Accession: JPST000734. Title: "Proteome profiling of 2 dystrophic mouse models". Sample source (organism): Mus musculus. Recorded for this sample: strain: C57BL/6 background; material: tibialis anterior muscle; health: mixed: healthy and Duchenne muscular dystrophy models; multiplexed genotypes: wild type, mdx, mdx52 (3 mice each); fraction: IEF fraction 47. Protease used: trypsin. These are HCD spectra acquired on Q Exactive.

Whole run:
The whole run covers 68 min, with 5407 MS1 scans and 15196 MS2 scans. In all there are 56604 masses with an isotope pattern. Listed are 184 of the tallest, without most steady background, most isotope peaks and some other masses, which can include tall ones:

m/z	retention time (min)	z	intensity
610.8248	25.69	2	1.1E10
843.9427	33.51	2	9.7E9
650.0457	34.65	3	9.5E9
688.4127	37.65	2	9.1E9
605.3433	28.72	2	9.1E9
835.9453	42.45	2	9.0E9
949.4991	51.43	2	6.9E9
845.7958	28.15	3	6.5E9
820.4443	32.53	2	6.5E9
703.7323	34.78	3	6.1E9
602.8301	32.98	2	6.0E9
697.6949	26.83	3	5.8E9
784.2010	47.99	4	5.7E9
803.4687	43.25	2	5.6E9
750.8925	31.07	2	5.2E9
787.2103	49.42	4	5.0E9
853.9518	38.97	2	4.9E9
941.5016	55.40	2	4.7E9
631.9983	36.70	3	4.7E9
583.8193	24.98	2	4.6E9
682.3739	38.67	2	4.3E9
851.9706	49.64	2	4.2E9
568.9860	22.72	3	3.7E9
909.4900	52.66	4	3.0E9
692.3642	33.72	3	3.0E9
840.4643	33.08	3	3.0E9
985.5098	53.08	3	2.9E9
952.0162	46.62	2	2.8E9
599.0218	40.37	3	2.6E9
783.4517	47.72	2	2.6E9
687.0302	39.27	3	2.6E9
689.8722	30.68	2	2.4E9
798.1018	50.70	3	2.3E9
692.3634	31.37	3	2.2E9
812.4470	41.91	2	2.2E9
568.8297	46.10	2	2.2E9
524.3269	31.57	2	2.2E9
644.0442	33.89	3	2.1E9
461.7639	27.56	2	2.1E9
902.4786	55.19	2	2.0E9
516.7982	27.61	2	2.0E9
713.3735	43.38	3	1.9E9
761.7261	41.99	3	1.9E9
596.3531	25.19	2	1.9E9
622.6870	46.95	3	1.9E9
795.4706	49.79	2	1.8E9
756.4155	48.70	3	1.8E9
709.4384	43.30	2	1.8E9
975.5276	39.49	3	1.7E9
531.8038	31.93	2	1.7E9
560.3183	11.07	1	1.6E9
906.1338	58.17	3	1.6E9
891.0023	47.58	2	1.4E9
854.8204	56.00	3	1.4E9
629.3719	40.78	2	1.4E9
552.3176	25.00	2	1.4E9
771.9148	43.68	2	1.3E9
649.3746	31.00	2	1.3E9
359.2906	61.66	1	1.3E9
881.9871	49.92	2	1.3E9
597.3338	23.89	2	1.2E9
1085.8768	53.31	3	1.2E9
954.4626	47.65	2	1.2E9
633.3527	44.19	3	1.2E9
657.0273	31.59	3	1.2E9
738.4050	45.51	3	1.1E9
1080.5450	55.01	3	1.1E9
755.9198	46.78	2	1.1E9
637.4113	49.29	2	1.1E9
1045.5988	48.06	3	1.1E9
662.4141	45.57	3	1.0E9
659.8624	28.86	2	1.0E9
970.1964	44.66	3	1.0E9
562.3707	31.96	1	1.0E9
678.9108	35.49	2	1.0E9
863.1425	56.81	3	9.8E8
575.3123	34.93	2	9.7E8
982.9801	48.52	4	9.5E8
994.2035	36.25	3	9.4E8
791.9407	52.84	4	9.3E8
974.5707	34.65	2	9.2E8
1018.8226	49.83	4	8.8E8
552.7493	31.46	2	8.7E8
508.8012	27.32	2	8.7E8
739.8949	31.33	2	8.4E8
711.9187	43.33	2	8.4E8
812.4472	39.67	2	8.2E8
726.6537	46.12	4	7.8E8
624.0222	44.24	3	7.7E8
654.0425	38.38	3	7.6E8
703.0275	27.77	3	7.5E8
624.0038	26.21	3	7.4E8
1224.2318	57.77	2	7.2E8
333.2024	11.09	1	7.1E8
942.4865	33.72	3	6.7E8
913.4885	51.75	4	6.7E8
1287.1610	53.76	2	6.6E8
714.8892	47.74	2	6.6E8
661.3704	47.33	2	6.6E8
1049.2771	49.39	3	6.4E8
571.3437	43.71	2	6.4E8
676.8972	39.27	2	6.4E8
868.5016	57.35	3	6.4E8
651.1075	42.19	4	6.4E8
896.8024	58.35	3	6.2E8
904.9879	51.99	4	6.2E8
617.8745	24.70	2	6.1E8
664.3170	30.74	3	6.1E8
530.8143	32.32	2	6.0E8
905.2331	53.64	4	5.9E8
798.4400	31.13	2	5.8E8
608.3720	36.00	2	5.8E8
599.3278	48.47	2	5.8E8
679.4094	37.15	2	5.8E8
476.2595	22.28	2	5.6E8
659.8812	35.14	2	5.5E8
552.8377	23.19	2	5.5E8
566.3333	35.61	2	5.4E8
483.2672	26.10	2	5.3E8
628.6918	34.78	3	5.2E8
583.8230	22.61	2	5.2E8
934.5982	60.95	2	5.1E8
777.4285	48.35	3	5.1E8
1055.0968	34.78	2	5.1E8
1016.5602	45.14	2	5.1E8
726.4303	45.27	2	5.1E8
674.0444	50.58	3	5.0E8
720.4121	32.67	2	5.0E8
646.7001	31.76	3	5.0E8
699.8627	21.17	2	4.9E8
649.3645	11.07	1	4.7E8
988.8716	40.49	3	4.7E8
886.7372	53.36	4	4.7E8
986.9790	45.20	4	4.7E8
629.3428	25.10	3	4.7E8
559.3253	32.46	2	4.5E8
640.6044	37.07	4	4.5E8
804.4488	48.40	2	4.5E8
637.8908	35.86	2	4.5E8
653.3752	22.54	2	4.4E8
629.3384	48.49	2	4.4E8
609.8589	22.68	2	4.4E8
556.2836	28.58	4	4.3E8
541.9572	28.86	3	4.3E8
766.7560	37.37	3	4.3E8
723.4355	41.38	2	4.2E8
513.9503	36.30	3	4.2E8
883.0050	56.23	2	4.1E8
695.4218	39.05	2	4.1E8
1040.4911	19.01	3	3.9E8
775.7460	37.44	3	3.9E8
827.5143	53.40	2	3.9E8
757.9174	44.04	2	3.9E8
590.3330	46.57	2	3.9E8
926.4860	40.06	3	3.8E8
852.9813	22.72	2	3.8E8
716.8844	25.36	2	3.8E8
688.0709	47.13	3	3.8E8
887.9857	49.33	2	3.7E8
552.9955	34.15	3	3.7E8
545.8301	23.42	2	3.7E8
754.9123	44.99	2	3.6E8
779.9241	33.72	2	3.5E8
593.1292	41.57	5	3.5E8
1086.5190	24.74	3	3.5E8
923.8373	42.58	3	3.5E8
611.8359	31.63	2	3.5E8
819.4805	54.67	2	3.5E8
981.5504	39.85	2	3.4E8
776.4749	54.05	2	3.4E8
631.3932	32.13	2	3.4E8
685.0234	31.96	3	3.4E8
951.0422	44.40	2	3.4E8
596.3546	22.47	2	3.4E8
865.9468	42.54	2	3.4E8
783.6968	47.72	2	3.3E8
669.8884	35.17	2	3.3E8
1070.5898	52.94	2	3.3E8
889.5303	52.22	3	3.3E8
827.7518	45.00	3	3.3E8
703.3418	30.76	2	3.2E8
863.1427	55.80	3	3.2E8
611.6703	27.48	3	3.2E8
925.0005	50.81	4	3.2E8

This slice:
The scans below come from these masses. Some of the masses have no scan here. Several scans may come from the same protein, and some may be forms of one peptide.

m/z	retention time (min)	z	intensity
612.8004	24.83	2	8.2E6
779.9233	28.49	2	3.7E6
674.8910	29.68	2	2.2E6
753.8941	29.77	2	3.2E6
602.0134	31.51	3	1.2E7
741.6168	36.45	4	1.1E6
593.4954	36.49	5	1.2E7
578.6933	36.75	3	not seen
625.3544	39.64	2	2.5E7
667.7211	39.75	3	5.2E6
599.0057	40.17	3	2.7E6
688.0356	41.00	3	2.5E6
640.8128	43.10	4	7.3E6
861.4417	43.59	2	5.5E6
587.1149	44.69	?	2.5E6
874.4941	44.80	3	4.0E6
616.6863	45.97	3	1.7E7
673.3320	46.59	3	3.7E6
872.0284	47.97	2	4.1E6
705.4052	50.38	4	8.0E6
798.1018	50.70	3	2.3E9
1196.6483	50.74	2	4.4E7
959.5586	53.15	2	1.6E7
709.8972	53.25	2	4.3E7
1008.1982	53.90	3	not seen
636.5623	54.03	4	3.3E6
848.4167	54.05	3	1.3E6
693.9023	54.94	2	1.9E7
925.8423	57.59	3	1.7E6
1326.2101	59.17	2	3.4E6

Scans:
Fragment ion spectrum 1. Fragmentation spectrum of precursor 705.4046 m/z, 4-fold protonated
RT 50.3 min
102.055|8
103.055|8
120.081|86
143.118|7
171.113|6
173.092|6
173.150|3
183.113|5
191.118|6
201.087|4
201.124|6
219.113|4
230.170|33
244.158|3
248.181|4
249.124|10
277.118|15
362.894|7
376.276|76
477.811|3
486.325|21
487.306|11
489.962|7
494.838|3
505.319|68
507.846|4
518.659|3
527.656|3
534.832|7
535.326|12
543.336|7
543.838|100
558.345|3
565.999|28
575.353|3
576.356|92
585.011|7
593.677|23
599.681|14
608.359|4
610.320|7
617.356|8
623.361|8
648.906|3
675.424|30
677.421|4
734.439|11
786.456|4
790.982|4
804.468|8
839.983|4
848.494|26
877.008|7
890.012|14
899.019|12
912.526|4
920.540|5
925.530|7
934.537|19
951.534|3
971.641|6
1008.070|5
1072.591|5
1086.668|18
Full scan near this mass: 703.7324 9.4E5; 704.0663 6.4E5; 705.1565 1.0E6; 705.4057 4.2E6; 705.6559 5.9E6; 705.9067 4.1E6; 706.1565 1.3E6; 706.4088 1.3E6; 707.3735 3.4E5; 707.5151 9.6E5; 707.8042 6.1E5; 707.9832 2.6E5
Proposed peptides:
#1 [TMT6plex]-LRK[TMT6plex]DDPIGNLN[Deamidated]TAFEVAEK[TMT6plex] [0.98]
From: Alpha-actinin-3 (Actn3, O88990)
Peak labels:
543.84,b5^2+
576.36,y3
120.08,immonium F
376.28,y1
505.32,y2
230.17,tag ion
675.42,y4
566.00,b11^3+
848.49,b11^2+
486.33,b4^2+
934.54,b13^2+
1086.67,b5
277.12,internal-FE
890.01,b12-H2O^2+
599.68,b12^3+
535.33,b5-NH3^2+
899.02,b12^2+
487.31,y2-H2O
734.44,b9^2+
249.12,internal-FE-CO
804.47,y5
102.06,immonium E
623.36,b13^3+
143.12,internal-IG-CO
362.89,b5^3+
610.32,internal-PIGNLN[Deamidated]
534.83,b5-H2O^2+
489.96,b9^3+
925.53,b13-H2O^2+
191.12,internal-AF-CO
171.11,internal-IG
173.09,internal-TA
971.64,b4
1008.07,b14^2+
1072.59,b15^2+
786.46,y5-H2O
677.42,b8^2+
219.11,internal-AF
201.09,internal-AE
839.98,b11-NH3^2+
790.98,b10^2+
477.81,b4-NH3^2+
558.35,y3-H2O
648.91,b7^2+
244.16,y2-H2O^2+
951.53,y6
527.66,b10^3+

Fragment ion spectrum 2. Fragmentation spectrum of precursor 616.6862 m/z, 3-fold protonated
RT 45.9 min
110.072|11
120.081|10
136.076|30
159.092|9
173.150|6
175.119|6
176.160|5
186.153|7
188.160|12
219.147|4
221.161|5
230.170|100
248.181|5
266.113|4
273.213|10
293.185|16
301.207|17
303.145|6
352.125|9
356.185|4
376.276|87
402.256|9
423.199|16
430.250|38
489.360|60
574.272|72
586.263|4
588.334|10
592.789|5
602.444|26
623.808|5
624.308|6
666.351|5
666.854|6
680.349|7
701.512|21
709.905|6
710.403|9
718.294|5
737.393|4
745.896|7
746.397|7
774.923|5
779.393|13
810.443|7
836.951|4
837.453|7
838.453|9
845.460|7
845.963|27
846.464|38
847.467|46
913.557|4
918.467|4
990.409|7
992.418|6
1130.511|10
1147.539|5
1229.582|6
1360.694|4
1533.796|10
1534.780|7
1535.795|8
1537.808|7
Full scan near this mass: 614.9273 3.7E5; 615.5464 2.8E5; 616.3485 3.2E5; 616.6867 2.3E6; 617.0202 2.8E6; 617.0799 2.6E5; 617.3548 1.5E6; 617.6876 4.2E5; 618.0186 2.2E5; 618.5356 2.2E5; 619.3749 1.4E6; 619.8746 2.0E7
Proposed peptides:
#1 [TMT6plex]-AEWYRD[Dehydrated]DVLLK[TMT6plex] [0.45]
#2 [TMT6plex]-AEWYRDD[Dehydrated]VLLK[TMT6plex] [0.45]
The site of the modification is ambiguous.
From: Myomesin 2 (Myom2, Q14BI5)
Peak labels (top candidate):
230.17,tag ion
376.28,y1
574.27,b7^2+
489.36,y2
430.25,b2
136.08,immonium Y
602.44,y3
701.51,y4
301.21,b1
779.39,b4
273.21,a1
588.33,a3
1130.51,b7-NH3
159.09,immonium W
710.40,y9^2+ isotope
402.26,a2
680.35,b9^2+
1229.58,b8-NH3
709.91,y9^2+
624.31,b8^2+ isotope
623.81,b8^2+
1147.54,b7
918.47,b5-NH3
913.56,y6

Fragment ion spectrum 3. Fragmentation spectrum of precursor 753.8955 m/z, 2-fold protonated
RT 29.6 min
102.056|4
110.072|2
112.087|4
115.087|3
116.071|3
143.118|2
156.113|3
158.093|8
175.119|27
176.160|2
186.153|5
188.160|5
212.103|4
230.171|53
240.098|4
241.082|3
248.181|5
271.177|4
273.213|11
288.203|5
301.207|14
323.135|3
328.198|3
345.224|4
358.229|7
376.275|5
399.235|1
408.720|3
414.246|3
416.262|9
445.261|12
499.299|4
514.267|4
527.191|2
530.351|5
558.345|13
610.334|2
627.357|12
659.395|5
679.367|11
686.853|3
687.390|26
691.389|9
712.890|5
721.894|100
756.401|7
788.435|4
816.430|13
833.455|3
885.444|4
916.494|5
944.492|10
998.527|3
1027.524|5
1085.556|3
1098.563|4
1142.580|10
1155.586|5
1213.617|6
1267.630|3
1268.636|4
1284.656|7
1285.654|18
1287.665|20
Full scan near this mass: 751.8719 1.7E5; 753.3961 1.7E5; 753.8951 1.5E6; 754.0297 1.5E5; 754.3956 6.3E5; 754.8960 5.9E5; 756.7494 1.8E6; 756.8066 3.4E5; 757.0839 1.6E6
Proposed peptides:
#1 [TMT6plex]-AGSLEEQM[Oxidation]AGLR [0.99]
From: Alpha-actinin-3 (Actn3, O88990)
Peak labels:
721.89,precursor-CH4SO^2+
230.17,tag ion
175.12,y1
687.39,b5
301.21,b1
558.35,b4
816.43,b6
445.26,b3
627.36,y6-CH4SO
273.21,a1
944.49,b7
1142.58,y11-CH4SO
416.26,y4
158.09,y1-NH3
756.40,y7-CH4SO
358.23,b2
288.20,y2
1155.59,b10-CH4SO
659.40,a5
1027.52,b8-CH4SO
916.49,a7
530.35,a4
788.44,a6
102.06,immonium E
271.18,y2-NH3
885.44,y8-CH4SO
499.30,y5-CH4SO
112.09,immonium R-NH3
345.22,y3
1098.56,b9-CH4SO
1085.56,y10-CH4SO
998.53,y9-CH4SO
328.20,y3-NH3
399.24,y4-NH3

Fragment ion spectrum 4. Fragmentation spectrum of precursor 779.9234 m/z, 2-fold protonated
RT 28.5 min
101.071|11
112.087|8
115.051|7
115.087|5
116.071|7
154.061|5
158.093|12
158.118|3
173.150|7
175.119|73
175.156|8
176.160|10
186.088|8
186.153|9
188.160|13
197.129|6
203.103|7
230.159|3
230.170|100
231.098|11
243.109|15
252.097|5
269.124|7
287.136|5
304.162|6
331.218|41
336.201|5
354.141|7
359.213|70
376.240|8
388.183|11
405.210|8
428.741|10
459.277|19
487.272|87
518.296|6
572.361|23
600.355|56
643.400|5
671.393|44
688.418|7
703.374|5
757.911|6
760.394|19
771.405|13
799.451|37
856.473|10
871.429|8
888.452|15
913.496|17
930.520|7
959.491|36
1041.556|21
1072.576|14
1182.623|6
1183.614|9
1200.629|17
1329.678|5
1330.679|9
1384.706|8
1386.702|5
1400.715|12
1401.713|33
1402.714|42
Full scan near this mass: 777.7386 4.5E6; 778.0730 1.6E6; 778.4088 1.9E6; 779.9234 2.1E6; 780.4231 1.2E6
Proposed peptides:
#1 [TMT6plex]-EQLAQGGQLTER [0.99]
From: Myomegalin (Pde4dip, Q80YT7)
Peak labels:
230.17,tag ion
487.27,b2
175.12,y1
359.21,b1
600.36,b3
671.39,b4
331.22,a1
799.45,b5
959.49,y9
572.36,a3
1041.56,b8
760.39,y7
459.28,a2
1200.63,y11
913.50,b7
888.45,y8
243.11,internal-QGG
1072.58,y10
771.41,precursor-NH3^2+
158.09,y1-NH3
101.07,immonium Q
231.10,internal-TE
388.18,y3-NH3
856.47,b6
1183.61,y11-NH3
871.43,y8-NH3
112.09,immonium R-NH3
405.21,y3
186.09,internal-QG
203.10,internal-TE-CO
115.05,internal-GG
518.30,y4
304.16,y2
1182.62,y11-H2O
643.40,a4
703.37,y6
287.14,y2-NH3

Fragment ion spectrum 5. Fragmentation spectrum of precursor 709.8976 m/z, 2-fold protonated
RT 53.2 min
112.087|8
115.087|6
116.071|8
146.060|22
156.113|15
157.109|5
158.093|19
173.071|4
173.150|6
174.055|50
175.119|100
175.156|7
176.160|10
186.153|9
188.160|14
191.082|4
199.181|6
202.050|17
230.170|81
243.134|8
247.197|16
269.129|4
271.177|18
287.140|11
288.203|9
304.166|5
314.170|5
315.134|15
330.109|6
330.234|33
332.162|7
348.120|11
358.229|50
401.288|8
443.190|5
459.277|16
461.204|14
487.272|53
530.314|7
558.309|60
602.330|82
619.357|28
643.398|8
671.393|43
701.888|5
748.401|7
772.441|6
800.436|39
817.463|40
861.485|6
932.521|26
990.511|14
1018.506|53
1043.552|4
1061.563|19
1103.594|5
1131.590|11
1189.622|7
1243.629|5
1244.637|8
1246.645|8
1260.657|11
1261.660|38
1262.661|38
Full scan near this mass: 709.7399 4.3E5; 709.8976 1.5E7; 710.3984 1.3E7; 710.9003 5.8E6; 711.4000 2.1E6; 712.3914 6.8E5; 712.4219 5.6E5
Proposed peptides:
#1 [TMT6plex]-QEALEW[Dioxidation]LIR [0.90]
From: Xaa-Pro aminopeptidase 1 (Xpnpep1, Q6P1B1)
Peak labels:
175.12,y1
602.33,y4-NH3
230.17,tag ion
558.31,b3
487.27,b2
1018.51,b6
358.23,b1
671.39,b4
800.44,b5
330.23,a1
619.36,y4
932.52,y7
158.09,y1-NH3
1061.56,y8
271.18,y2-NH3
459.28,a2
461.20,internal-LEW[Dioxidation]
990.51,a6
348.12,internal-EW[Dioxidation]
1131.59,b7
288.20,y2
112.09,immonium R-NH3
401.29,y3
643.40,a4
243.13,internal-LE
332.16,internal-W[Dioxidation]L
530.31,a3
748.40,y5
861.49,y6
330.11,internal-EW[Dioxidation]-H2O
772.44,a5
157.11,y1-H2O
443.19,internal-LEW[Dioxidation]-H2O
304.17,internal-W[Dioxidation]L-CO
1103.59,a7
314.17,internal-EAL
1043.55,y8-H2O

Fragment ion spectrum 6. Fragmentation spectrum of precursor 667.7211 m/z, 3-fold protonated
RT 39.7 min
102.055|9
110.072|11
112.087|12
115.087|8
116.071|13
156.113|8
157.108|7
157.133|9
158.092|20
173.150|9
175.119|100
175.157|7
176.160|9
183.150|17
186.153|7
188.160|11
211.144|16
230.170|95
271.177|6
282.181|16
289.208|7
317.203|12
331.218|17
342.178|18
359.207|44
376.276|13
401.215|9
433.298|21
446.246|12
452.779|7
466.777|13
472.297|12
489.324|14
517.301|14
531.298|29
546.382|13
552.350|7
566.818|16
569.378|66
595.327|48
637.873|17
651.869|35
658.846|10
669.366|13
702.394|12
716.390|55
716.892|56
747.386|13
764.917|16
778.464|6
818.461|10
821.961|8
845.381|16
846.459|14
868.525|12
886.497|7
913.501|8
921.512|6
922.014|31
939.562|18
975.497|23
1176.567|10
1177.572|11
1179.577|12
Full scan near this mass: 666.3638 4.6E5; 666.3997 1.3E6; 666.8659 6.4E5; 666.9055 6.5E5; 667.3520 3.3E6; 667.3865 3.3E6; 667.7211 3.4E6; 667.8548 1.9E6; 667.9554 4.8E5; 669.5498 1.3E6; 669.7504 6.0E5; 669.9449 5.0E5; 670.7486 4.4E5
Proposed peptides:
#1 [TMT6plex]-SEK[TMT6plex]EEAGLEPLALR selected as M+1 [0.99]
From: Myomegalin (Pde4dip, Q80YT7)
Peak labels:
175.12,y1
230.17,tag ion
569.38,y5
716.89,b9^2+ isotope
716.39,b9^2+
595.33,b7^2+
651.87,b8^2+
531.30,b5^2+
158.09,y1-NH3
939.56,y9
183.15,internal-PL-CO
764.92,b10^2+
566.82,b6^2+
211.14,internal-PL
282.18,internal-PLA
466.78,b4^2+
868.53,y8
446.25,b2
317.20,b1
112.09,immonium R-NH3
102.06,immonium E
157.11,y1-H2O
552.35,y5-NH3
289.21,a1
271.18,y2-NH3

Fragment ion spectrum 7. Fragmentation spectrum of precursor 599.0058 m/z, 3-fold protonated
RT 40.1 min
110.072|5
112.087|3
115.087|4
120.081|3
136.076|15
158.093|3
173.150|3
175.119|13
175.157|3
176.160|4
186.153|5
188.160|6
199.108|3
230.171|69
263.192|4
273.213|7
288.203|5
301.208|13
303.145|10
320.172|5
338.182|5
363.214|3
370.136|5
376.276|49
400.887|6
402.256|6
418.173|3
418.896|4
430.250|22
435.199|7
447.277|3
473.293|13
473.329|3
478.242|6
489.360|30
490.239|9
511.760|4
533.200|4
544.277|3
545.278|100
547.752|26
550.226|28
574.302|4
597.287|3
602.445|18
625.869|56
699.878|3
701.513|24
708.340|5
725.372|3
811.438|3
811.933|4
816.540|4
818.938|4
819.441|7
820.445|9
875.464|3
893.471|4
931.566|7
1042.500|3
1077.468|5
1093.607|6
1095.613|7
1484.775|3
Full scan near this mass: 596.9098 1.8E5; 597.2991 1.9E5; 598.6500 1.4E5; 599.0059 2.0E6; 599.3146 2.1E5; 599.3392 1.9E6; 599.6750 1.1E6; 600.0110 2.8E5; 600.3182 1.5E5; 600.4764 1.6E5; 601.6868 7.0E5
Proposed peptides:
#1 [TMT6plex]-EWYRDDVLLK[TMT6plex] [0.90]
From: Myomesin 2 (Myom2, Q14BI5)
Peak labels:
230.17,tag ion
625.87,y8^2+
376.28,y1
489.36,y2
550.23,internal-YRDD
701.51,y4
602.45,y3
136.08,immonium Y
931.57,y6
435.20,internal-YRD
816.54,y5
597.29,b7^2+
112.09,immonium R-NH3

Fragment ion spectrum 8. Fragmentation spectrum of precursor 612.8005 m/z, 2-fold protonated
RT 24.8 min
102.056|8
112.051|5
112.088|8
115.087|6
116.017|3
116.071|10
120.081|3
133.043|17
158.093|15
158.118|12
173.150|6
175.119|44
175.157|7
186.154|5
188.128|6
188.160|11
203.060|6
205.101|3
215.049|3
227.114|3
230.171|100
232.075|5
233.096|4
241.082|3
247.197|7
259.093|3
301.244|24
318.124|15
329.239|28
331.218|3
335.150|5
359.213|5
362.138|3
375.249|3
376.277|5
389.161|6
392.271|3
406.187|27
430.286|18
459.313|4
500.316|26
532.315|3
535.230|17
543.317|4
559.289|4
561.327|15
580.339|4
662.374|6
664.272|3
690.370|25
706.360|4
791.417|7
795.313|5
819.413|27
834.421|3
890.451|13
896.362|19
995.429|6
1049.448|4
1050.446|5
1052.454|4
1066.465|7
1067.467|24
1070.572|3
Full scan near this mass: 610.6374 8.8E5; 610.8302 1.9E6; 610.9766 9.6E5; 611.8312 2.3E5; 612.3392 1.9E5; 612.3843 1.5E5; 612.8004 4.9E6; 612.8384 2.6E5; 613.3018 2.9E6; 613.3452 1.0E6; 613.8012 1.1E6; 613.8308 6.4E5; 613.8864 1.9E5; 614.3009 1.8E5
Proposed peptides:
#1 [TMT6plex]-VTMEEAC[Carbamidomethyl]R [0.99]
From: Choline-phosphate cytidylyltransferase A (Pcyt1a, P49586)
Peak labels:
230.17,tag ion
175.12,y1
329.24,b1
819.41,b5
406.19,y3
690.37,b4
301.24,a1
896.36,y7
430.29,b2
133.04,immonium C(cam)
535.23,y4
318.12,y2-NH3
561.33,b3
158.09,y1-NH3
890.45,b6
102.06,immonium E
112.09,immonium R-NH3
791.42,a5
662.37,a4
389.16,y3-NH3
335.15,y2
232.08,internal-AC[Carbamidomethyl]
795.31,y6
543.32,b3-H2O
233.10,internal-TM
664.27,y5
205.10,internal-TM-CO
362.14,internal-TME
259.09,internal-EE
241.08,internal-EE-H2O

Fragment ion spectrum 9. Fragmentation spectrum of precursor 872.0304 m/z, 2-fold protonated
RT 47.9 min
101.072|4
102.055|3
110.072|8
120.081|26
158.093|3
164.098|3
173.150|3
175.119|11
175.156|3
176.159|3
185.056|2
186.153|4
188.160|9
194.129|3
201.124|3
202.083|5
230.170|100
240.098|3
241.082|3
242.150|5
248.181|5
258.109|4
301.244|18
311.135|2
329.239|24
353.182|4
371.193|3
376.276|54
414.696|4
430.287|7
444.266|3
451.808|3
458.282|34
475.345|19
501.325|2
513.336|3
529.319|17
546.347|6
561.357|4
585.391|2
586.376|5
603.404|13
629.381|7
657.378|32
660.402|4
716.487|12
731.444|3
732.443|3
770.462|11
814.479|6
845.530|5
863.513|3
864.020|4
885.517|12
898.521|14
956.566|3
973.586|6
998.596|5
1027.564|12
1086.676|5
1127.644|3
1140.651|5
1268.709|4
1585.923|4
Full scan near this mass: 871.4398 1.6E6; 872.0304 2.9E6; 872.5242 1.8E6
Proposed peptides:
#1 [TMT6plex]-VEAQLQELQVK[TMT6plex] [0.99]
From: Myosin-9 (Myh9, Q8VDD5)
Peak labels:
230.17,tag ion
376.28,y1
458.28,b2
657.38,b4
329.24,b1
475.35,y2
301.24,a1
529.32,b3
898.52,b6
603.40,y3
1027.56,b7
716.49,y4
770.46,b5
430.29,a2
629.38,a4
973.59,y6
845.53,y5
242.15,internal-QL
1140.65,b8
586.38,y3-NH3
1086.68,y7
258.11,internal-QE
1268.71,b9
101.07,immonium Q
864.02,precursor-NH3^2+ isotope
353.18,internal-LQE-H2O
863.51,precursor-NH3^2+
371.19,internal-LQE
956.57,y6-NH3
102.06,immonium E
240.10,internal-QE-H2O
501.33,a3
585.39,y3-H2O

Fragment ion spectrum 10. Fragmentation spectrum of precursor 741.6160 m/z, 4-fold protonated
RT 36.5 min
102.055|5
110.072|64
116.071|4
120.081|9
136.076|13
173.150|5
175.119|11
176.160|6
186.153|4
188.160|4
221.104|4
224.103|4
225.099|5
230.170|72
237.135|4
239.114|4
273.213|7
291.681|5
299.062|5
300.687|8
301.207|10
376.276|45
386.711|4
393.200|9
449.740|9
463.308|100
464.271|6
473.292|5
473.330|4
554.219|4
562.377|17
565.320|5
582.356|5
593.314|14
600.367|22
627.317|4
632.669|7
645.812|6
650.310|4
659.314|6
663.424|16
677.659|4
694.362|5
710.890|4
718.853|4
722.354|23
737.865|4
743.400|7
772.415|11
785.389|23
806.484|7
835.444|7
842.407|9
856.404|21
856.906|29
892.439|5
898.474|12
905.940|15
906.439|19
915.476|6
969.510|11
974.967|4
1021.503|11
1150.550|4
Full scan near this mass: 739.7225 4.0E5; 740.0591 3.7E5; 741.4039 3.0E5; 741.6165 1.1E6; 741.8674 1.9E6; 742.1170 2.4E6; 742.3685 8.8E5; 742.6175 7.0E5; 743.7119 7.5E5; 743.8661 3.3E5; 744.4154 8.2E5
Proposed peptides:
#1 [TMT6plex]-AYEEIADEERFEVHTE[Methyl]GDHSK[TMT6plex] [0.90]
From: Myomesin 2 (Myom2, Q14BI5)
Peak labels:
463.31,y2
230.17,tag ion
110.07,immonium H
376.28,y1
856.91,b12^2+ isotope
722.35,b4
600.37,y3
856.40,b12^2+
906.44,b13^2+ isotope
905.94,b13^2+
593.31,b3
136.08,immonium Y
772.42,y5
1021.50,b7
301.21,b1
120.08,immonium F
300.69,y3^2+
835.44,b5
273.21,a1
915.48,y6
464.27,b2
694.36,a4
291.68,y3-H2O^2+
102.06,immonium E
582.36,y3-H2O
225.10,internal-HS
565.32,a3
221.10,internal-HT-H2O
1150.55,b8
237.14,internal-VH
239.11,internal-HT
386.71,y5^2+

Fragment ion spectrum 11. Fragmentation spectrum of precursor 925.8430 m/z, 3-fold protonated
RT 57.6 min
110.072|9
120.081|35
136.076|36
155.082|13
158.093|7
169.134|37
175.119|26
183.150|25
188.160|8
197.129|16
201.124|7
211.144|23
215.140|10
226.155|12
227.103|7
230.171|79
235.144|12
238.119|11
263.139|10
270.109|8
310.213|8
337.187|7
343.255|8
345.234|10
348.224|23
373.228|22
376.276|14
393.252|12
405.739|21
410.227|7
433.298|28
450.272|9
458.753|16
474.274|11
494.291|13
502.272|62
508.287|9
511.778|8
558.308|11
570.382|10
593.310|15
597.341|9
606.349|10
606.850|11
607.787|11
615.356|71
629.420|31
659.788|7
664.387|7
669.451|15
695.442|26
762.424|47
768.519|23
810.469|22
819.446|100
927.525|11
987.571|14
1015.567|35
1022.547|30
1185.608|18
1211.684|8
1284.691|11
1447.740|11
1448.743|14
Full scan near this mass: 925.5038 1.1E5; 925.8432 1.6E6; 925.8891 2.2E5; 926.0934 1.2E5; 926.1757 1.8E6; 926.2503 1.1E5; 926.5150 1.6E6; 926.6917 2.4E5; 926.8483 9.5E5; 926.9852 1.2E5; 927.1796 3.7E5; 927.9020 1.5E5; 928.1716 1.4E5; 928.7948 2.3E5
Proposed peptides:
#1 [TMT6plex]-E[Methyl]EIFGPVLTVYVYPDDK[TMT6plex]YR [0.90]
From: Delta-1-pyrroline-5-carboxylate dehydrogenase, mitochondrial (Aldh4a1, Q8CHT0)
Peak labels:
819.45,b5
230.17,tag ion
615.36,b3
502.27,b2
762.42,b4
169.13,internal-PV-CO
136.08,immonium Y
120.08,immonium F
1015.57,b7
1022.55,y6
175.12,y1
695.44,y3
348.22,y3^2+
810.47,y4
373.23,b1
405.74,y4^2+
1185.61,y7
197.13,internal-PV
593.31,y7^2+
987.57,a7
1448.74,y9 isotope
155.08,internal-GP
235.14,internal-VY-CO
1284.69,y8
1447.74,y9
474.27,a2
345.23,a1
215.14,internal-LT
263.14,internal-VY
597.34,b3-H2O
1211.68,b9-H2O
310.21,internal-PVL
511.78,y6^2+
201.12,internal-TV
158.09,y1-NH3

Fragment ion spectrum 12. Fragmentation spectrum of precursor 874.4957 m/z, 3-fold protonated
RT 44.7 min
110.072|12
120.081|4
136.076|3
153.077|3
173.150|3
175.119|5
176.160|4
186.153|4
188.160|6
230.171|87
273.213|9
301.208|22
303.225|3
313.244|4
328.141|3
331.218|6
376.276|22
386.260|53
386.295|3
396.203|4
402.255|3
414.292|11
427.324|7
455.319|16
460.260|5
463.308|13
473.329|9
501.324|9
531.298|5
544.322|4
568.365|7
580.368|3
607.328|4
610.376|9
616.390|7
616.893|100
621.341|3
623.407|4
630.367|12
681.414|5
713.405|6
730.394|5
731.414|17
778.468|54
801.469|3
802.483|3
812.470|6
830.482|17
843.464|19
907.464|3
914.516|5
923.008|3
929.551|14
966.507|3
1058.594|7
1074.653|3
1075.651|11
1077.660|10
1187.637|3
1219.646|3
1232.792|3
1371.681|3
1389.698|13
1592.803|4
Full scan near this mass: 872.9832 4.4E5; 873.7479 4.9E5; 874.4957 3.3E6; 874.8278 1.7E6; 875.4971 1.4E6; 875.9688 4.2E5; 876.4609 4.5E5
Proposed peptides:
#1 [TMT6plex]-ALSETVVEESDPK[TMT6plex]PAFSK[TMT6plex] [0.99]
From: Volume-regulated anion channel subunit LRRC8A (Lrrc8a, Q80WG5)
Peak labels:
616.89,y7^2+
230.17,tag ion
778.47,y5
301.21,b1
376.28,y1
731.41,b5
830.48,b6
455.32,internal-PK[TMT6plex]
929.55,b7
463.31,y2
1389.70,b11
630.37,b4
414.29,b2
473.33,a3
610.38,y3
273.21,a1
501.32,b3
427.32,internal-PK[TMT6plex]-CO
568.37,y6^2+
1058.59,b8
713.41,b5-H2O
812.47,b6-H2O
681.41,y4
623.41,internal-PK[TMT6plex]PA
120.08,immonium F
802.48,a6
386.30,a2
1187.64,b9
1371.68,b11-H2O
Probably co-isolated: [TMT6plex]-TAEAQLAYELQGAR (2+), giving y1 175.12, b2 402.26, b3 531.30, y5 544.32, b5 730.39, y8 907.46, b7 914.52, y11 1219.65

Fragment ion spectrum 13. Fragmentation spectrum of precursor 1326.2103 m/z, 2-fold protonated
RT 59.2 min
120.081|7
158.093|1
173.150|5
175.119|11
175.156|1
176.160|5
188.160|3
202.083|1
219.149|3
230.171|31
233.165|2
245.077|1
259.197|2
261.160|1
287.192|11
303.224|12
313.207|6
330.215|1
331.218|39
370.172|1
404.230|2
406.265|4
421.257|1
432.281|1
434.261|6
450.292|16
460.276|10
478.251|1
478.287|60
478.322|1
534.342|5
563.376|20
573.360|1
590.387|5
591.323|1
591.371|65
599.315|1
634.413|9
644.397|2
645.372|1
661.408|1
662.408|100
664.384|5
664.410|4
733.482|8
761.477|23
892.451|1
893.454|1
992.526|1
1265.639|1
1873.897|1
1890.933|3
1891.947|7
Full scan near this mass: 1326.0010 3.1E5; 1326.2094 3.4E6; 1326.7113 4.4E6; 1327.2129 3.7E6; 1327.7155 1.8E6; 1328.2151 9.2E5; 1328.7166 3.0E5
Proposed peptides:
#1 [TMT6plex]-TFIAVPASNSGLC[Carbamidomethyl]IVNDELFVR [0.90]
From: Nuclear RNA export factor 1 (Nxf1, Q99JX7)
Peak labels:
662.41,b4
591.37,b3
478.29,b2
331.22,b1
230.17,tag ion
761.48,b5
563.38,a3
450.29,a2
303.22,a1
175.12,y1
460.28,b2-H2O
634.41,a4
733.48,a5
120.08,immonium F
534.34,y4
1890.93,y17
233.17,internal-FI-CO
404.23,y3-NH3
644.40,b4-H2O
158.09,y1-NH3
645.37,y5-H2O
370.17,internal-PASN
202.08,internal-SN
573.36,b3-H2O
421.26,y3
261.16,internal-FI
245.08,internal-DE
892.45,y7

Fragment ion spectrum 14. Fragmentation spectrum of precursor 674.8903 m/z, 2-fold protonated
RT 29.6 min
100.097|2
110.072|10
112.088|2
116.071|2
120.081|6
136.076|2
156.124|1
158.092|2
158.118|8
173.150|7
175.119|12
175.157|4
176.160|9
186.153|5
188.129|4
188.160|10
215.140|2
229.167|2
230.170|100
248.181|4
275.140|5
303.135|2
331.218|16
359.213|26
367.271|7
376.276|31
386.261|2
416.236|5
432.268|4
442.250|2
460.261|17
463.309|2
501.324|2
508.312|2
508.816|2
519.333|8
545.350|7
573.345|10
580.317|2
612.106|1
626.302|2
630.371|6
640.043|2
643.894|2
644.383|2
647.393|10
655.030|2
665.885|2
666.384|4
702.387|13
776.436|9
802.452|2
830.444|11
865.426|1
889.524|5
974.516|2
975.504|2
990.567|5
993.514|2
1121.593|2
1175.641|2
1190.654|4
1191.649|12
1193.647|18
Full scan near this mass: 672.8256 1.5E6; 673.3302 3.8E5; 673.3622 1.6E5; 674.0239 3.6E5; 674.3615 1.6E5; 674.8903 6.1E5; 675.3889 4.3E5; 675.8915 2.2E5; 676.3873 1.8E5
Proposed peptides:
#1 [TMT6plex]-ETIEQE[Methyl]K[TMT6plex] [0.90]
From: Thymosin beta-4 (Tmsb4x, P20065) (or a close relative)
Peak labels:
230.17,tag ion
376.28,y1
359.21,b1
460.26,b2
331.22,a1
702.39,b4
830.44,b5
573.35,b3
647.39,y3
776.44,y4
519.33,y2
545.35,a3
630.37,y3-NH3
990.57,y6
889.52,y5
432.27,a2
501.32,y2-H2O
665.89,precursor-H2O^2+
442.25,b2-H2O
215.14,internal-TI
802.45,a5

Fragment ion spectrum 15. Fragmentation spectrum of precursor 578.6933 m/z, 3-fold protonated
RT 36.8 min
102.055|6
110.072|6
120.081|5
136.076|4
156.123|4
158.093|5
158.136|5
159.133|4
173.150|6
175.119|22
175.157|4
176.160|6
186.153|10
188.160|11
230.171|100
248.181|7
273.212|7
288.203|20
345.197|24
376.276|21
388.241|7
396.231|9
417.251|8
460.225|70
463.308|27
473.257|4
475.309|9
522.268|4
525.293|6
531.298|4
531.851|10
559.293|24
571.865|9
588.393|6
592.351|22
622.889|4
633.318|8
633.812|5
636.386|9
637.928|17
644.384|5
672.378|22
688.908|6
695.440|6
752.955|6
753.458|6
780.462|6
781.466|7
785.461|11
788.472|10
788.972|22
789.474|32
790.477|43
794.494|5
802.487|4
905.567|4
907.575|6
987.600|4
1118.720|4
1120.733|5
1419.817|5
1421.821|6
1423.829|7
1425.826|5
Proposed peptides:
#1 [TMT6plex]-DDVLLK[TMT6plex]ESK[TMT6plex] [0.99]
From: Myomesin 2 (Myom2, Q14BI5)
Peak labels:
230.17,tag ion
460.23,b2
463.31,y2
559.29,b3
345.20,b1
592.35,y3
672.38,b4
376.28,y1
637.93,y7^2+
785.46,b5
531.85,y5^2+
475.31,y4^2+
571.87,b6^2+
636.39,b7^2+
695.44,y8^2+
102.06,immonium E
588.39,y6^2+
644.38,a4
531.30,a3

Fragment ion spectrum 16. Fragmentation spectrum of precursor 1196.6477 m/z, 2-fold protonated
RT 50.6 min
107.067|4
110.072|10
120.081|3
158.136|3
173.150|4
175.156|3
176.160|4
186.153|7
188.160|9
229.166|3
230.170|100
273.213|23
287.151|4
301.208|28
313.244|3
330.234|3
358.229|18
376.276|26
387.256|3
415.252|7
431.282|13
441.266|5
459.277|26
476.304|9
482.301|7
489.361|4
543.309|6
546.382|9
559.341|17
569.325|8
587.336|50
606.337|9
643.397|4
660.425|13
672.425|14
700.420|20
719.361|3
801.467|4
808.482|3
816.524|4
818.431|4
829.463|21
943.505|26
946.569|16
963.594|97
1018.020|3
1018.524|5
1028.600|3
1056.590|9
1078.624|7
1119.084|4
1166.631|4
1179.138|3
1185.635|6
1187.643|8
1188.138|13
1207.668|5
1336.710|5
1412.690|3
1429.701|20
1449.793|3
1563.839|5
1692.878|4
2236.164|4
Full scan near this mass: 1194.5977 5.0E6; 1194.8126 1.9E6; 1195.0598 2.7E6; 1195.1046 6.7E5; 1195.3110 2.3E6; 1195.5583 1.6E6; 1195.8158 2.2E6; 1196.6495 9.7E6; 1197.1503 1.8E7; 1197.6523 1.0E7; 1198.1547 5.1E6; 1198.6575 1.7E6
Proposed peptides:
#1 [TMT6plex]-AGTQIENIEEDFRNGLK[TMT6plex] [0.99]
From: Alpha-actinin-3 (Actn3, O88990) (or a close relative)
Peak labels:
230.17,tag ion
963.59,y6
587.34,b4
301.21,b1
376.28,y1
459.28,b3
943.51,b7
273.21,a1
829.46,b6
700.42,b5
1429.70,b11
358.23,b2
559.34,a4
946.57,y6-NH3
672.43,a5
660.43,y4
431.28,a3
1188.14,precursor-NH3^2+
546.38,y3
1056.59,b8
1187.64,precursor-H2O^2+
569.33,b4-H2O
1078.62,y7
1185.64,b9
1207.67,y8
441.27,b3-H2O
1336.71,y9
1563.84,y11
816.52,y5
801.47,a6
1692.88,y12
489.36,y2
643.40,y4-NH3
1449.79,y10
1028.60,a8
330.23,a2
120.08,immonium F

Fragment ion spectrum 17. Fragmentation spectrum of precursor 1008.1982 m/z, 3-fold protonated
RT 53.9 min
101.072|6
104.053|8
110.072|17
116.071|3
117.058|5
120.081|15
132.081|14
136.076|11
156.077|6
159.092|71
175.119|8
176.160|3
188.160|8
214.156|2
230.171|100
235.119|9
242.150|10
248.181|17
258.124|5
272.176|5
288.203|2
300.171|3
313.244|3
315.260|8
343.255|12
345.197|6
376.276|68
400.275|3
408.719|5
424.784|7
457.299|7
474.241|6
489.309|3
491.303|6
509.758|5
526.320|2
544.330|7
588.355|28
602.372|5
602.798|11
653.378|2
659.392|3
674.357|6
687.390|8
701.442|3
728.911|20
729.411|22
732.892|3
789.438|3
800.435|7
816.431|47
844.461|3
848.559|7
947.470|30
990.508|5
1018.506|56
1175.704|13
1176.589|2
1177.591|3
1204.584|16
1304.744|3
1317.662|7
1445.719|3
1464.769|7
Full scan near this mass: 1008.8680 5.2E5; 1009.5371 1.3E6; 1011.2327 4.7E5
Proposed peptides:
#1 [TMT6plex]-IGGSE[Methyl]EMAWLQIC[Carbamidomethyl]EPTEK[TMT6plex]DK[TMT6plex] [0.85]
From: Myomesin 2 (Myom2, Q14BI5)
Peak labels:
230.17,tag ion
159.09,immonium W
376.28,y1
1018.51,b8
816.43,b6
947.47,b7
588.36,y6^2+
1204.58,b9
1175.70,y6
343.26,b1
242.15,internal-LQ
104.05,immonium M
315.26,a1
687.39,b5
544.33,b4
1464.77,y8
800.44,internal-PTEK[TMT6plex]D
457.30,b3
848.56,y3
424.78,y3^2+
1317.66,b10
101.07,immonium Q
491.30,y2
990.51,a8
272.18,internal-WL-CO
258.12,internal-AW
400.28,b2
659.39,a5
789.44,y9^2+
732.89,y8^2+
844.46,y10-H2O^2+
1445.72,b11
1304.74,y7
300.17,internal-WL
1177.59,a9 isotope
489.31,y4^2+
1176.59,a9
214.16,internal-LQ-CO
526.32,b4-H2O

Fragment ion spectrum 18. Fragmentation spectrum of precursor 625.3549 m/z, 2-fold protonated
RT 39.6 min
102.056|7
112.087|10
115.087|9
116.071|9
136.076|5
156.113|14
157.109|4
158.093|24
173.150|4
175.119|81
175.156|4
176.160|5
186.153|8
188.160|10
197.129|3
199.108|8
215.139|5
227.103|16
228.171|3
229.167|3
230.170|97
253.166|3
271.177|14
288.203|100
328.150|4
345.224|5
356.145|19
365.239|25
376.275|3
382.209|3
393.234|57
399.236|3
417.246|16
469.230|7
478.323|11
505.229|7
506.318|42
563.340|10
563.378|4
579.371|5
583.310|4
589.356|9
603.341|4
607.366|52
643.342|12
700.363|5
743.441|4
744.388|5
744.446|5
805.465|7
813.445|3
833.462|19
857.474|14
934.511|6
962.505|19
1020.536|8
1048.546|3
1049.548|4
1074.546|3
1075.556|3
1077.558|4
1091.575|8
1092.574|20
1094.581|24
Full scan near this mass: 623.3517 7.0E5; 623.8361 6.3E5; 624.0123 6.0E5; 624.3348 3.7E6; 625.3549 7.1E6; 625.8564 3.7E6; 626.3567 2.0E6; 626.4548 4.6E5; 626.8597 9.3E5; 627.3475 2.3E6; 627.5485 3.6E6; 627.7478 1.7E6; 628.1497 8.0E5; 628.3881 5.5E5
Proposed peptides:
#1 [TMT6plex]-YITPEELR [0.99]
From: Alpha-actinin-3 (Actn3, O88990)
Peak labels:
288.20,y2
230.17,tag ion
175.12,y1
393.23,b1
607.37,b3
506.32,b2
365.24,a1
158.09,y1-NH3
962.51,b6
356.15,internal-PEE
833.46,b5
417.25,y3
227.10,internal-PE
271.18,y2-NH3
857.47,y7
643.34,y5
478.32,a2
112.09,immonium R-NH3
589.36,b3-H2O
199.11,internal-TP
102.06,immonium E
805.47,a5
469.23,internal-PEEL
934.51,a6
744.39,y6
579.37,a3
215.14,internal-IT
136.08,immonium Y
157.11,y1-H2O
328.15,internal-TPE
197.13,internal-IT-H2O
399.24,y3-H2O

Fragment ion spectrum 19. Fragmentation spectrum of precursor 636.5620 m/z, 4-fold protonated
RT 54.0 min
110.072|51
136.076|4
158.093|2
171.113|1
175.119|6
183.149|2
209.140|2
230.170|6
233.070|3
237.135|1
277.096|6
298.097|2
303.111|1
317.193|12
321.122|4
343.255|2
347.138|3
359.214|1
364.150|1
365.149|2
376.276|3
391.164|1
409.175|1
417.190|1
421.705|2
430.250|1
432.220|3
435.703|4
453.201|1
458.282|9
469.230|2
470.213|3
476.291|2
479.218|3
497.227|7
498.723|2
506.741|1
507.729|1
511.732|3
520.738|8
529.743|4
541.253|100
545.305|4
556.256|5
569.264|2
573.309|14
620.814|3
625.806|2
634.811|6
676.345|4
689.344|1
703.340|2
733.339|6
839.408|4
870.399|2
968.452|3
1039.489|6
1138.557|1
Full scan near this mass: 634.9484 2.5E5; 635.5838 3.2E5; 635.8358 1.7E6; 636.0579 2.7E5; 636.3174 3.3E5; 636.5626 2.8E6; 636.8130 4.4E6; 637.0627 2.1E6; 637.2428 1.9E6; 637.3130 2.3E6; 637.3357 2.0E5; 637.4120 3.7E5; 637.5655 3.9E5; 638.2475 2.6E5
Proposed peptides:
#1 [TMT6plex]-LDN[Deamidated]C[Carbamidomethyl]HSTPLHVAEYMLDAAR [0.99]
From: Glycogen debranching enzyme (Agl, F8VPN4)
Peak labels:
110.07,immonium H
573.31,b3
317.19,y3
458.28,b2
520.74,b7-H2O^2+
175.12,y1
230.17,tag ion
733.34,b4
634.81,b9^2+
1039.49,y9
435.70,b5^2+
545.31,y5
839.41,y7
529.74,b7^2+
136.08,immonium Y
676.35,y6
470.21,b6-H2O^2+
479.22,b6^2+
432.22,y4
511.73,y9-NH3^2+
968.45,y8
569.26,b8-H2O^2+
625.81,b9-H2O^2+
158.09,y1-NH3
298.10,internal-C[Carbamidomethyl]H
343.26,b1
209.14,internal-HV-CO
870.40,b5
703.34,b10^2+
469.23,b10^3+
1138.56,y10
237.14,internal-HV
171.11,internal-VA
364.15,internal-AEY

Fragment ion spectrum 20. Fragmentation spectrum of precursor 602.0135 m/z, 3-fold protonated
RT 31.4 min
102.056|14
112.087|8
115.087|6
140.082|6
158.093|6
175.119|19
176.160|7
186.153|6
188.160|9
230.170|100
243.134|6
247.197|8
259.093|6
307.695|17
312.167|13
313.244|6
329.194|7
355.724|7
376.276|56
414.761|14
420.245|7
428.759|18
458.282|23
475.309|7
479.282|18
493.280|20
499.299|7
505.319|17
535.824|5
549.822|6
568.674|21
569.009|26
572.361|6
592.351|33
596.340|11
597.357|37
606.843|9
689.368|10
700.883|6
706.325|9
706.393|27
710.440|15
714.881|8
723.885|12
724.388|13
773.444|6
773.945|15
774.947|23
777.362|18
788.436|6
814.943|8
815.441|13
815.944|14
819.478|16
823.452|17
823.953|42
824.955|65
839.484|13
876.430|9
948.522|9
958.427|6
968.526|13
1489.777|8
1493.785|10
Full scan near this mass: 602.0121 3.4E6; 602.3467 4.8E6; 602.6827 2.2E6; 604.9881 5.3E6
Proposed peptides:
#1 [TMT6plex]-K[Succinyl]RLEELNSEK[TMT6plex] [0.90]
From: Glycogen debranching enzyme (Agl, F8VPN4)
Peak labels:
230.17,tag ion
376.28,y1
597.36,b2-NH3
592.35,y3
706.39,y4
458.28,b1
493.28,b5^2+
428.76,b4^2+
505.32,y2
307.70,b2^2+
819.48,y5
710.44,b3-NH3
102.06,immonium E
968.53,b5-NH3
839.48,b4-NH3
596.34,precursor-NH3^3+
689.37,y4-NH3
606.84,b7^2+
948.52,y6
714.88,b9^2+
112.09,immonium R-NH3
420.25,b4-NH3^2+
355.72,b3-NH3^2+
549.82,b6^2+

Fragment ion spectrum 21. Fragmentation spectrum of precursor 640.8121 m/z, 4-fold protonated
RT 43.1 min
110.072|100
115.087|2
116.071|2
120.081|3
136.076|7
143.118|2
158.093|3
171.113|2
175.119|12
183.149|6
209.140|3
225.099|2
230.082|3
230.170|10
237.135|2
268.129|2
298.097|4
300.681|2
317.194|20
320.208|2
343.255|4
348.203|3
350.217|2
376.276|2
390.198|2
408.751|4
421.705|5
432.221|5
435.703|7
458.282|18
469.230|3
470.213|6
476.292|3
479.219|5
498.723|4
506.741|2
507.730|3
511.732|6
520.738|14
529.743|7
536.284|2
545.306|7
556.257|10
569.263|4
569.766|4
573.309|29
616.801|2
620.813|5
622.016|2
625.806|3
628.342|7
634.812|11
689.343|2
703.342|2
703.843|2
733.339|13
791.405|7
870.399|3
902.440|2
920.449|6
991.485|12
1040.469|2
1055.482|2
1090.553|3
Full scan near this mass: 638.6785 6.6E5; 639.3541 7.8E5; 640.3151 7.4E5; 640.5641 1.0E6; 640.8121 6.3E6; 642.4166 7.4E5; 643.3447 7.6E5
Proposed peptides:
#1 [TMT6plex]-LDN[Deamidated]C[Carbamidomethyl]HSTPLHVAEYM[Oxidation]LDAAR selected as M+1 [0.65]
From: Glycogen debranching enzyme (Agl, F8VPN4), if the peptide is right
Peak labels:
110.07,immonium H
573.31,b3
317.19,y3
458.28,b2
520.74,b7-H2O^2+
733.34,b4
991.49,y9-CH4SO
175.12,y1
634.81,b9^2+
230.17,tag ion
136.08,immonium Y
628.34,y6-CH4SO
529.74,b7^2+
791.41,y7-CH4SO
435.70,b5^2+
545.31,y5
470.21,b6-H2O^2+
920.45,y8-CH4SO
479.22,b6^2+
432.22,y4
343.26,b1
298.10,internal-C[Carbamidomethyl]H
569.77,b8-H2O^2+ isotope
569.26,b8-H2O^2+
469.23,b10^3+
625.81,b9-H2O^2+
1090.55,y10-CH4SO
158.09,y1-NH3
870.40,b5
348.20,internal-PLH
209.14,internal-HV-CO
237.14,internal-HV
171.11,internal-VA
703.84,b10^2+ isotope
703.34,b10^2+
1040.47,b7-H2O
350.22,internal-LHV
1055.48,y9
143.12,internal-VA-CO
225.10,internal-HS

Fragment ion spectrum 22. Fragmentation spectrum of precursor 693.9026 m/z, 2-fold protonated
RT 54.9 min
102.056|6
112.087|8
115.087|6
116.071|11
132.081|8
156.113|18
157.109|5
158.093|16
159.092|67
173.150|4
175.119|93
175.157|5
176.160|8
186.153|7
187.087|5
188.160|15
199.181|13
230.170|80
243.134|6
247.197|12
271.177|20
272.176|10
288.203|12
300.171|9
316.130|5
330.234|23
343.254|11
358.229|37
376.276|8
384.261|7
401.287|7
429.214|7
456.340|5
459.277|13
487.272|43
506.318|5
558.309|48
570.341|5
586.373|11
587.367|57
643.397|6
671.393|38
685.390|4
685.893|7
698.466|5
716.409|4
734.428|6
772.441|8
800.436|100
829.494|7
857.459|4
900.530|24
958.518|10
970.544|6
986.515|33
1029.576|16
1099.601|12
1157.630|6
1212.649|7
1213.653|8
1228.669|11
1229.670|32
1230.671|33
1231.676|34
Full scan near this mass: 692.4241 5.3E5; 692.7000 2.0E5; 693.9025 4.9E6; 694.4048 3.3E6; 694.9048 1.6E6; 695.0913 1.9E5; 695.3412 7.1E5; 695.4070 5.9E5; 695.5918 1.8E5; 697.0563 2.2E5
Against scan 5, this peptide measures about 31.99 Da lighter. Shared peaks include scan 5's b1, b2, b3, b4, b5, y1, y2 and y3. Shifted by that mass: that scan's b6 to 986.52, b7 to 1099.60, y4 to 587.37, y5 to 716.41, y6 to 829.49.
Proposed peptides:
#1 [TMT6plex]-QEALEWLIR [0.99]
From: Xaa-Pro aminopeptidase 1 (Xpnpep1, Q6P1B1)
Peak labels:
800.44,b5
175.12,y1
230.17,tag ion
159.09,immonium W
587.37,y4
558.31,b3
487.27,b2
671.39,b4
358.23,b1
986.52,b6
900.53,y7
330.23,a1
271.18,y2-NH3
1029.58,y8
158.09,y1-NH3
459.28,a2
288.20,y2
1099.60,b7
958.52,a6
272.18,internal-WL-CO
300.17,internal-WL
772.44,a5
112.09,immonium R-NH3
429.21,internal-LEW
829.49,y6
401.29,y3
384.26,y3-NH3
685.89,precursor-NH3^2+ isotope
243.13,internal-LE
643.40,a4
102.06,immonium E
157.11,y1-H2O
570.34,y4-NH3
316.13,internal-EW
685.39,precursor-NH3^2+
716.41,y5

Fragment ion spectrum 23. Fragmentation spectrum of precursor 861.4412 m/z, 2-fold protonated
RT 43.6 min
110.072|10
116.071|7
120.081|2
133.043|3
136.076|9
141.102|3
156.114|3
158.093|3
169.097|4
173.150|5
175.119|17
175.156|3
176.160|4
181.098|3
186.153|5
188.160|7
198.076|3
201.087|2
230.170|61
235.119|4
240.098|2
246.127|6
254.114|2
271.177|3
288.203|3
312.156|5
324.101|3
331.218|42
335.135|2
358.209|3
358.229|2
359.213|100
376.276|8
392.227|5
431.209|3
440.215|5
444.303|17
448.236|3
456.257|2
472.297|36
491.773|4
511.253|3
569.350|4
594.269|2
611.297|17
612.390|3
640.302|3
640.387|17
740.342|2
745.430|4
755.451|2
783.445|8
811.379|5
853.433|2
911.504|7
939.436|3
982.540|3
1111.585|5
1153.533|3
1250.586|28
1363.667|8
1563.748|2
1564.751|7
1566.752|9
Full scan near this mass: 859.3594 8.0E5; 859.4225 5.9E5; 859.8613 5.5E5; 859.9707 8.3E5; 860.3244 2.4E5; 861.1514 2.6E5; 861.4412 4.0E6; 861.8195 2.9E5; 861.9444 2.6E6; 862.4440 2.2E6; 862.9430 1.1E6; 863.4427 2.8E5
Proposed peptides:
#1 [TMT6plex]-ELPAE[Methyl]QAEYC[Carbamidomethyl]IR [0.90]
From: Alpha-actinin-3 (Actn3, O88990)
Peak labels:
359.21,b1
230.17,tag ion
331.22,a1
472.30,b2
1250.59,y10
444.30,a2
611.30,y4
175.12,y1
640.39,b4
136.08,immonium Y
783.45,b5
1363.67,y11
911.50,b6
1111.59,b8
440.22,internal-PAE[Methyl]Q
811.38,y6
312.16,internal-PAE[Methyl]
169.10,internal-PA
569.35,b3
158.09,y1-NH3
271.18,y2-NH3
1153.53,y9
939.44,y7
982.54,b7
612.39,a4
133.04,immonium C(cam)
431.21,y3-NH3
324.10,internal-YC[Carbamidomethyl]
448.24,y3
288.20,y2
511.25,internal-PAE[Methyl]QA
141.10,internal-PA-CO
594.27,y4-NH3
740.34,y5
201.09,internal-AE
755.45,a5

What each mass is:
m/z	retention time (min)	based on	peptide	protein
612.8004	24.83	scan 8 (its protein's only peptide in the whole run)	[TMT6plex]-VTMEEAC[Carbamidomethyl]R	Pcyt1a (rests on one peptide)
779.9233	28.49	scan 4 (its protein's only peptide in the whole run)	[TMT6plex]-EQLAQGGQLTER	Pde4dip (rests on one peptide)
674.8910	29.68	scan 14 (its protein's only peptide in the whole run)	[TMT6plex]-ETIEQE[Methyl]K[TMT6plex]	Tmsb4x (or a close relative) (rests on one peptide)
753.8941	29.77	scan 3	[TMT6plex]-AGSLEEQM[Oxidation]AGLR	Actn3
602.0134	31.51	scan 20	[TMT6plex]-K[Succinyl]RLEELNSEK[TMT6plex]	Agl
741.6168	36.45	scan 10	[TMT6plex]-AYEEIADEERFEVHTE[Methyl]GDHSK[TMT6plex]	Myom2
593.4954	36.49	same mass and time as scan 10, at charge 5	[TMT6plex]-AYEEIADEERFEVHTE[Methyl]GDHSK[TMT6plex]	Myom2
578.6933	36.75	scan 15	[TMT6plex]-DDVLLK[TMT6plex]ESK[TMT6plex]	Myom2
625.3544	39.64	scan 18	[TMT6plex]-YITPEELR	Actn3
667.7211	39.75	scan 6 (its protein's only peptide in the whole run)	[TMT6plex]-SEK[TMT6plex]EEAGLEPLALR selected as M+1	Pde4dip (rests on one peptide)
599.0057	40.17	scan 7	[TMT6plex]-EWYRDDVLLK[TMT6plex]	Myom2
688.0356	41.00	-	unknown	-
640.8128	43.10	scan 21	[TMT6plex]-LDN[Deamidated]C[Carbamidomethyl]HSTPLHVAEYM[Oxidation]LDAAR selected as M+1 (uncertain)	Agl, if the peptide is right
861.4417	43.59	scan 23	[TMT6plex]-ELPAE[Methyl]QAEYC[Carbamidomethyl]IR	Actn3
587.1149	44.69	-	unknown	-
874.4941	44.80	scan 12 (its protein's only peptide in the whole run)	[TMT6plex]-ALSETVVEESDPK[TMT6plex]PAFSK[TMT6plex]	Lrrc8a (rests on one peptide)
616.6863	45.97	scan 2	[TMT6plex]-AEWYRD[Dehydrated]DVLLK[TMT6plex] (site uncertain)	Myom2
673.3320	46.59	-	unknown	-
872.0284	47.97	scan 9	[TMT6plex]-VEAQLQELQVK[TMT6plex]	Myh9
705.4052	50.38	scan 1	[TMT6plex]-LRK[TMT6plex]DDPIGNLN[Deamidated]TAFEVAEK[TMT6plex]	Actn3
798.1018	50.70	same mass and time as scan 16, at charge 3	[TMT6plex]-AGTQIENIEEDFRNGLK[TMT6plex]	Actn3 (or a close relative)
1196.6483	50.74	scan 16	[TMT6plex]-AGTQIENIEEDFRNGLK[TMT6plex]	Actn3 (or a close relative)
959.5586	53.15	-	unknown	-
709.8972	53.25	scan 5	[TMT6plex]-QEALEW[Dioxidation]LIR	Xpnpep1
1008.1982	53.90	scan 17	[TMT6plex]-IGGSE[Methyl]EMAWLQIC[Carbamidomethyl]EPTEK[TMT6plex]DK[TMT6plex]	Myom2
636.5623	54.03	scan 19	[TMT6plex]-LDN[Deamidated]C[Carbamidomethyl]HSTPLHVAEYMLDAAR	Agl
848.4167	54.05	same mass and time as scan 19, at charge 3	[TMT6plex]-LDN[Deamidated]C[Carbamidomethyl]HSTPLHVAEYMLDAAR	Agl
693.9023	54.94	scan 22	[TMT6plex]-QEALEWLIR	Xpnpep1
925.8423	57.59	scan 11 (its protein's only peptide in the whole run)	[TMT6plex]-E[Methyl]EIFGPVLTVYVYPDDK[TMT6plex]YR	Aldh4a1 (rests on one peptide)
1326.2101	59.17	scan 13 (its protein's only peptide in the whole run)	[TMT6plex]-TFIAVPASNSGLC[Carbamidomethyl]IVNDELFVR	Nxf1 (rests on one peptide)

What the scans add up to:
- Scans 1, 3, 16, 18 and 23: 5 peptides of Alpha-actinin-3 (Actn3, O88990). These scans cover residues 61-77, 209-227, 674-685, 850-857 and 859-870 of its 900 residues. 1 of the peptides could also come from a close relative.
- Scans 2, 7, 10, 15 and 17: 5 peptides of Myomesin 2 (Myom2, Q14BI5). These scans cover residues 314-327, 946-966 and 1279-1298 of its 1463 residues.
- Scans 4 and 6: 2 peptides of Myomegalin (Pde4dip, Q80YT7). These scans cover residues 1478-1489 and 1501-1514 of its 2224 residues.
- Scans 19 and 20: 2 peptides of Glycogen debranching enzyme (Agl, F8VPN4). These scans cover residues 376-385 and 525-544 of its 1532 residues. Scan 21 may belong here too.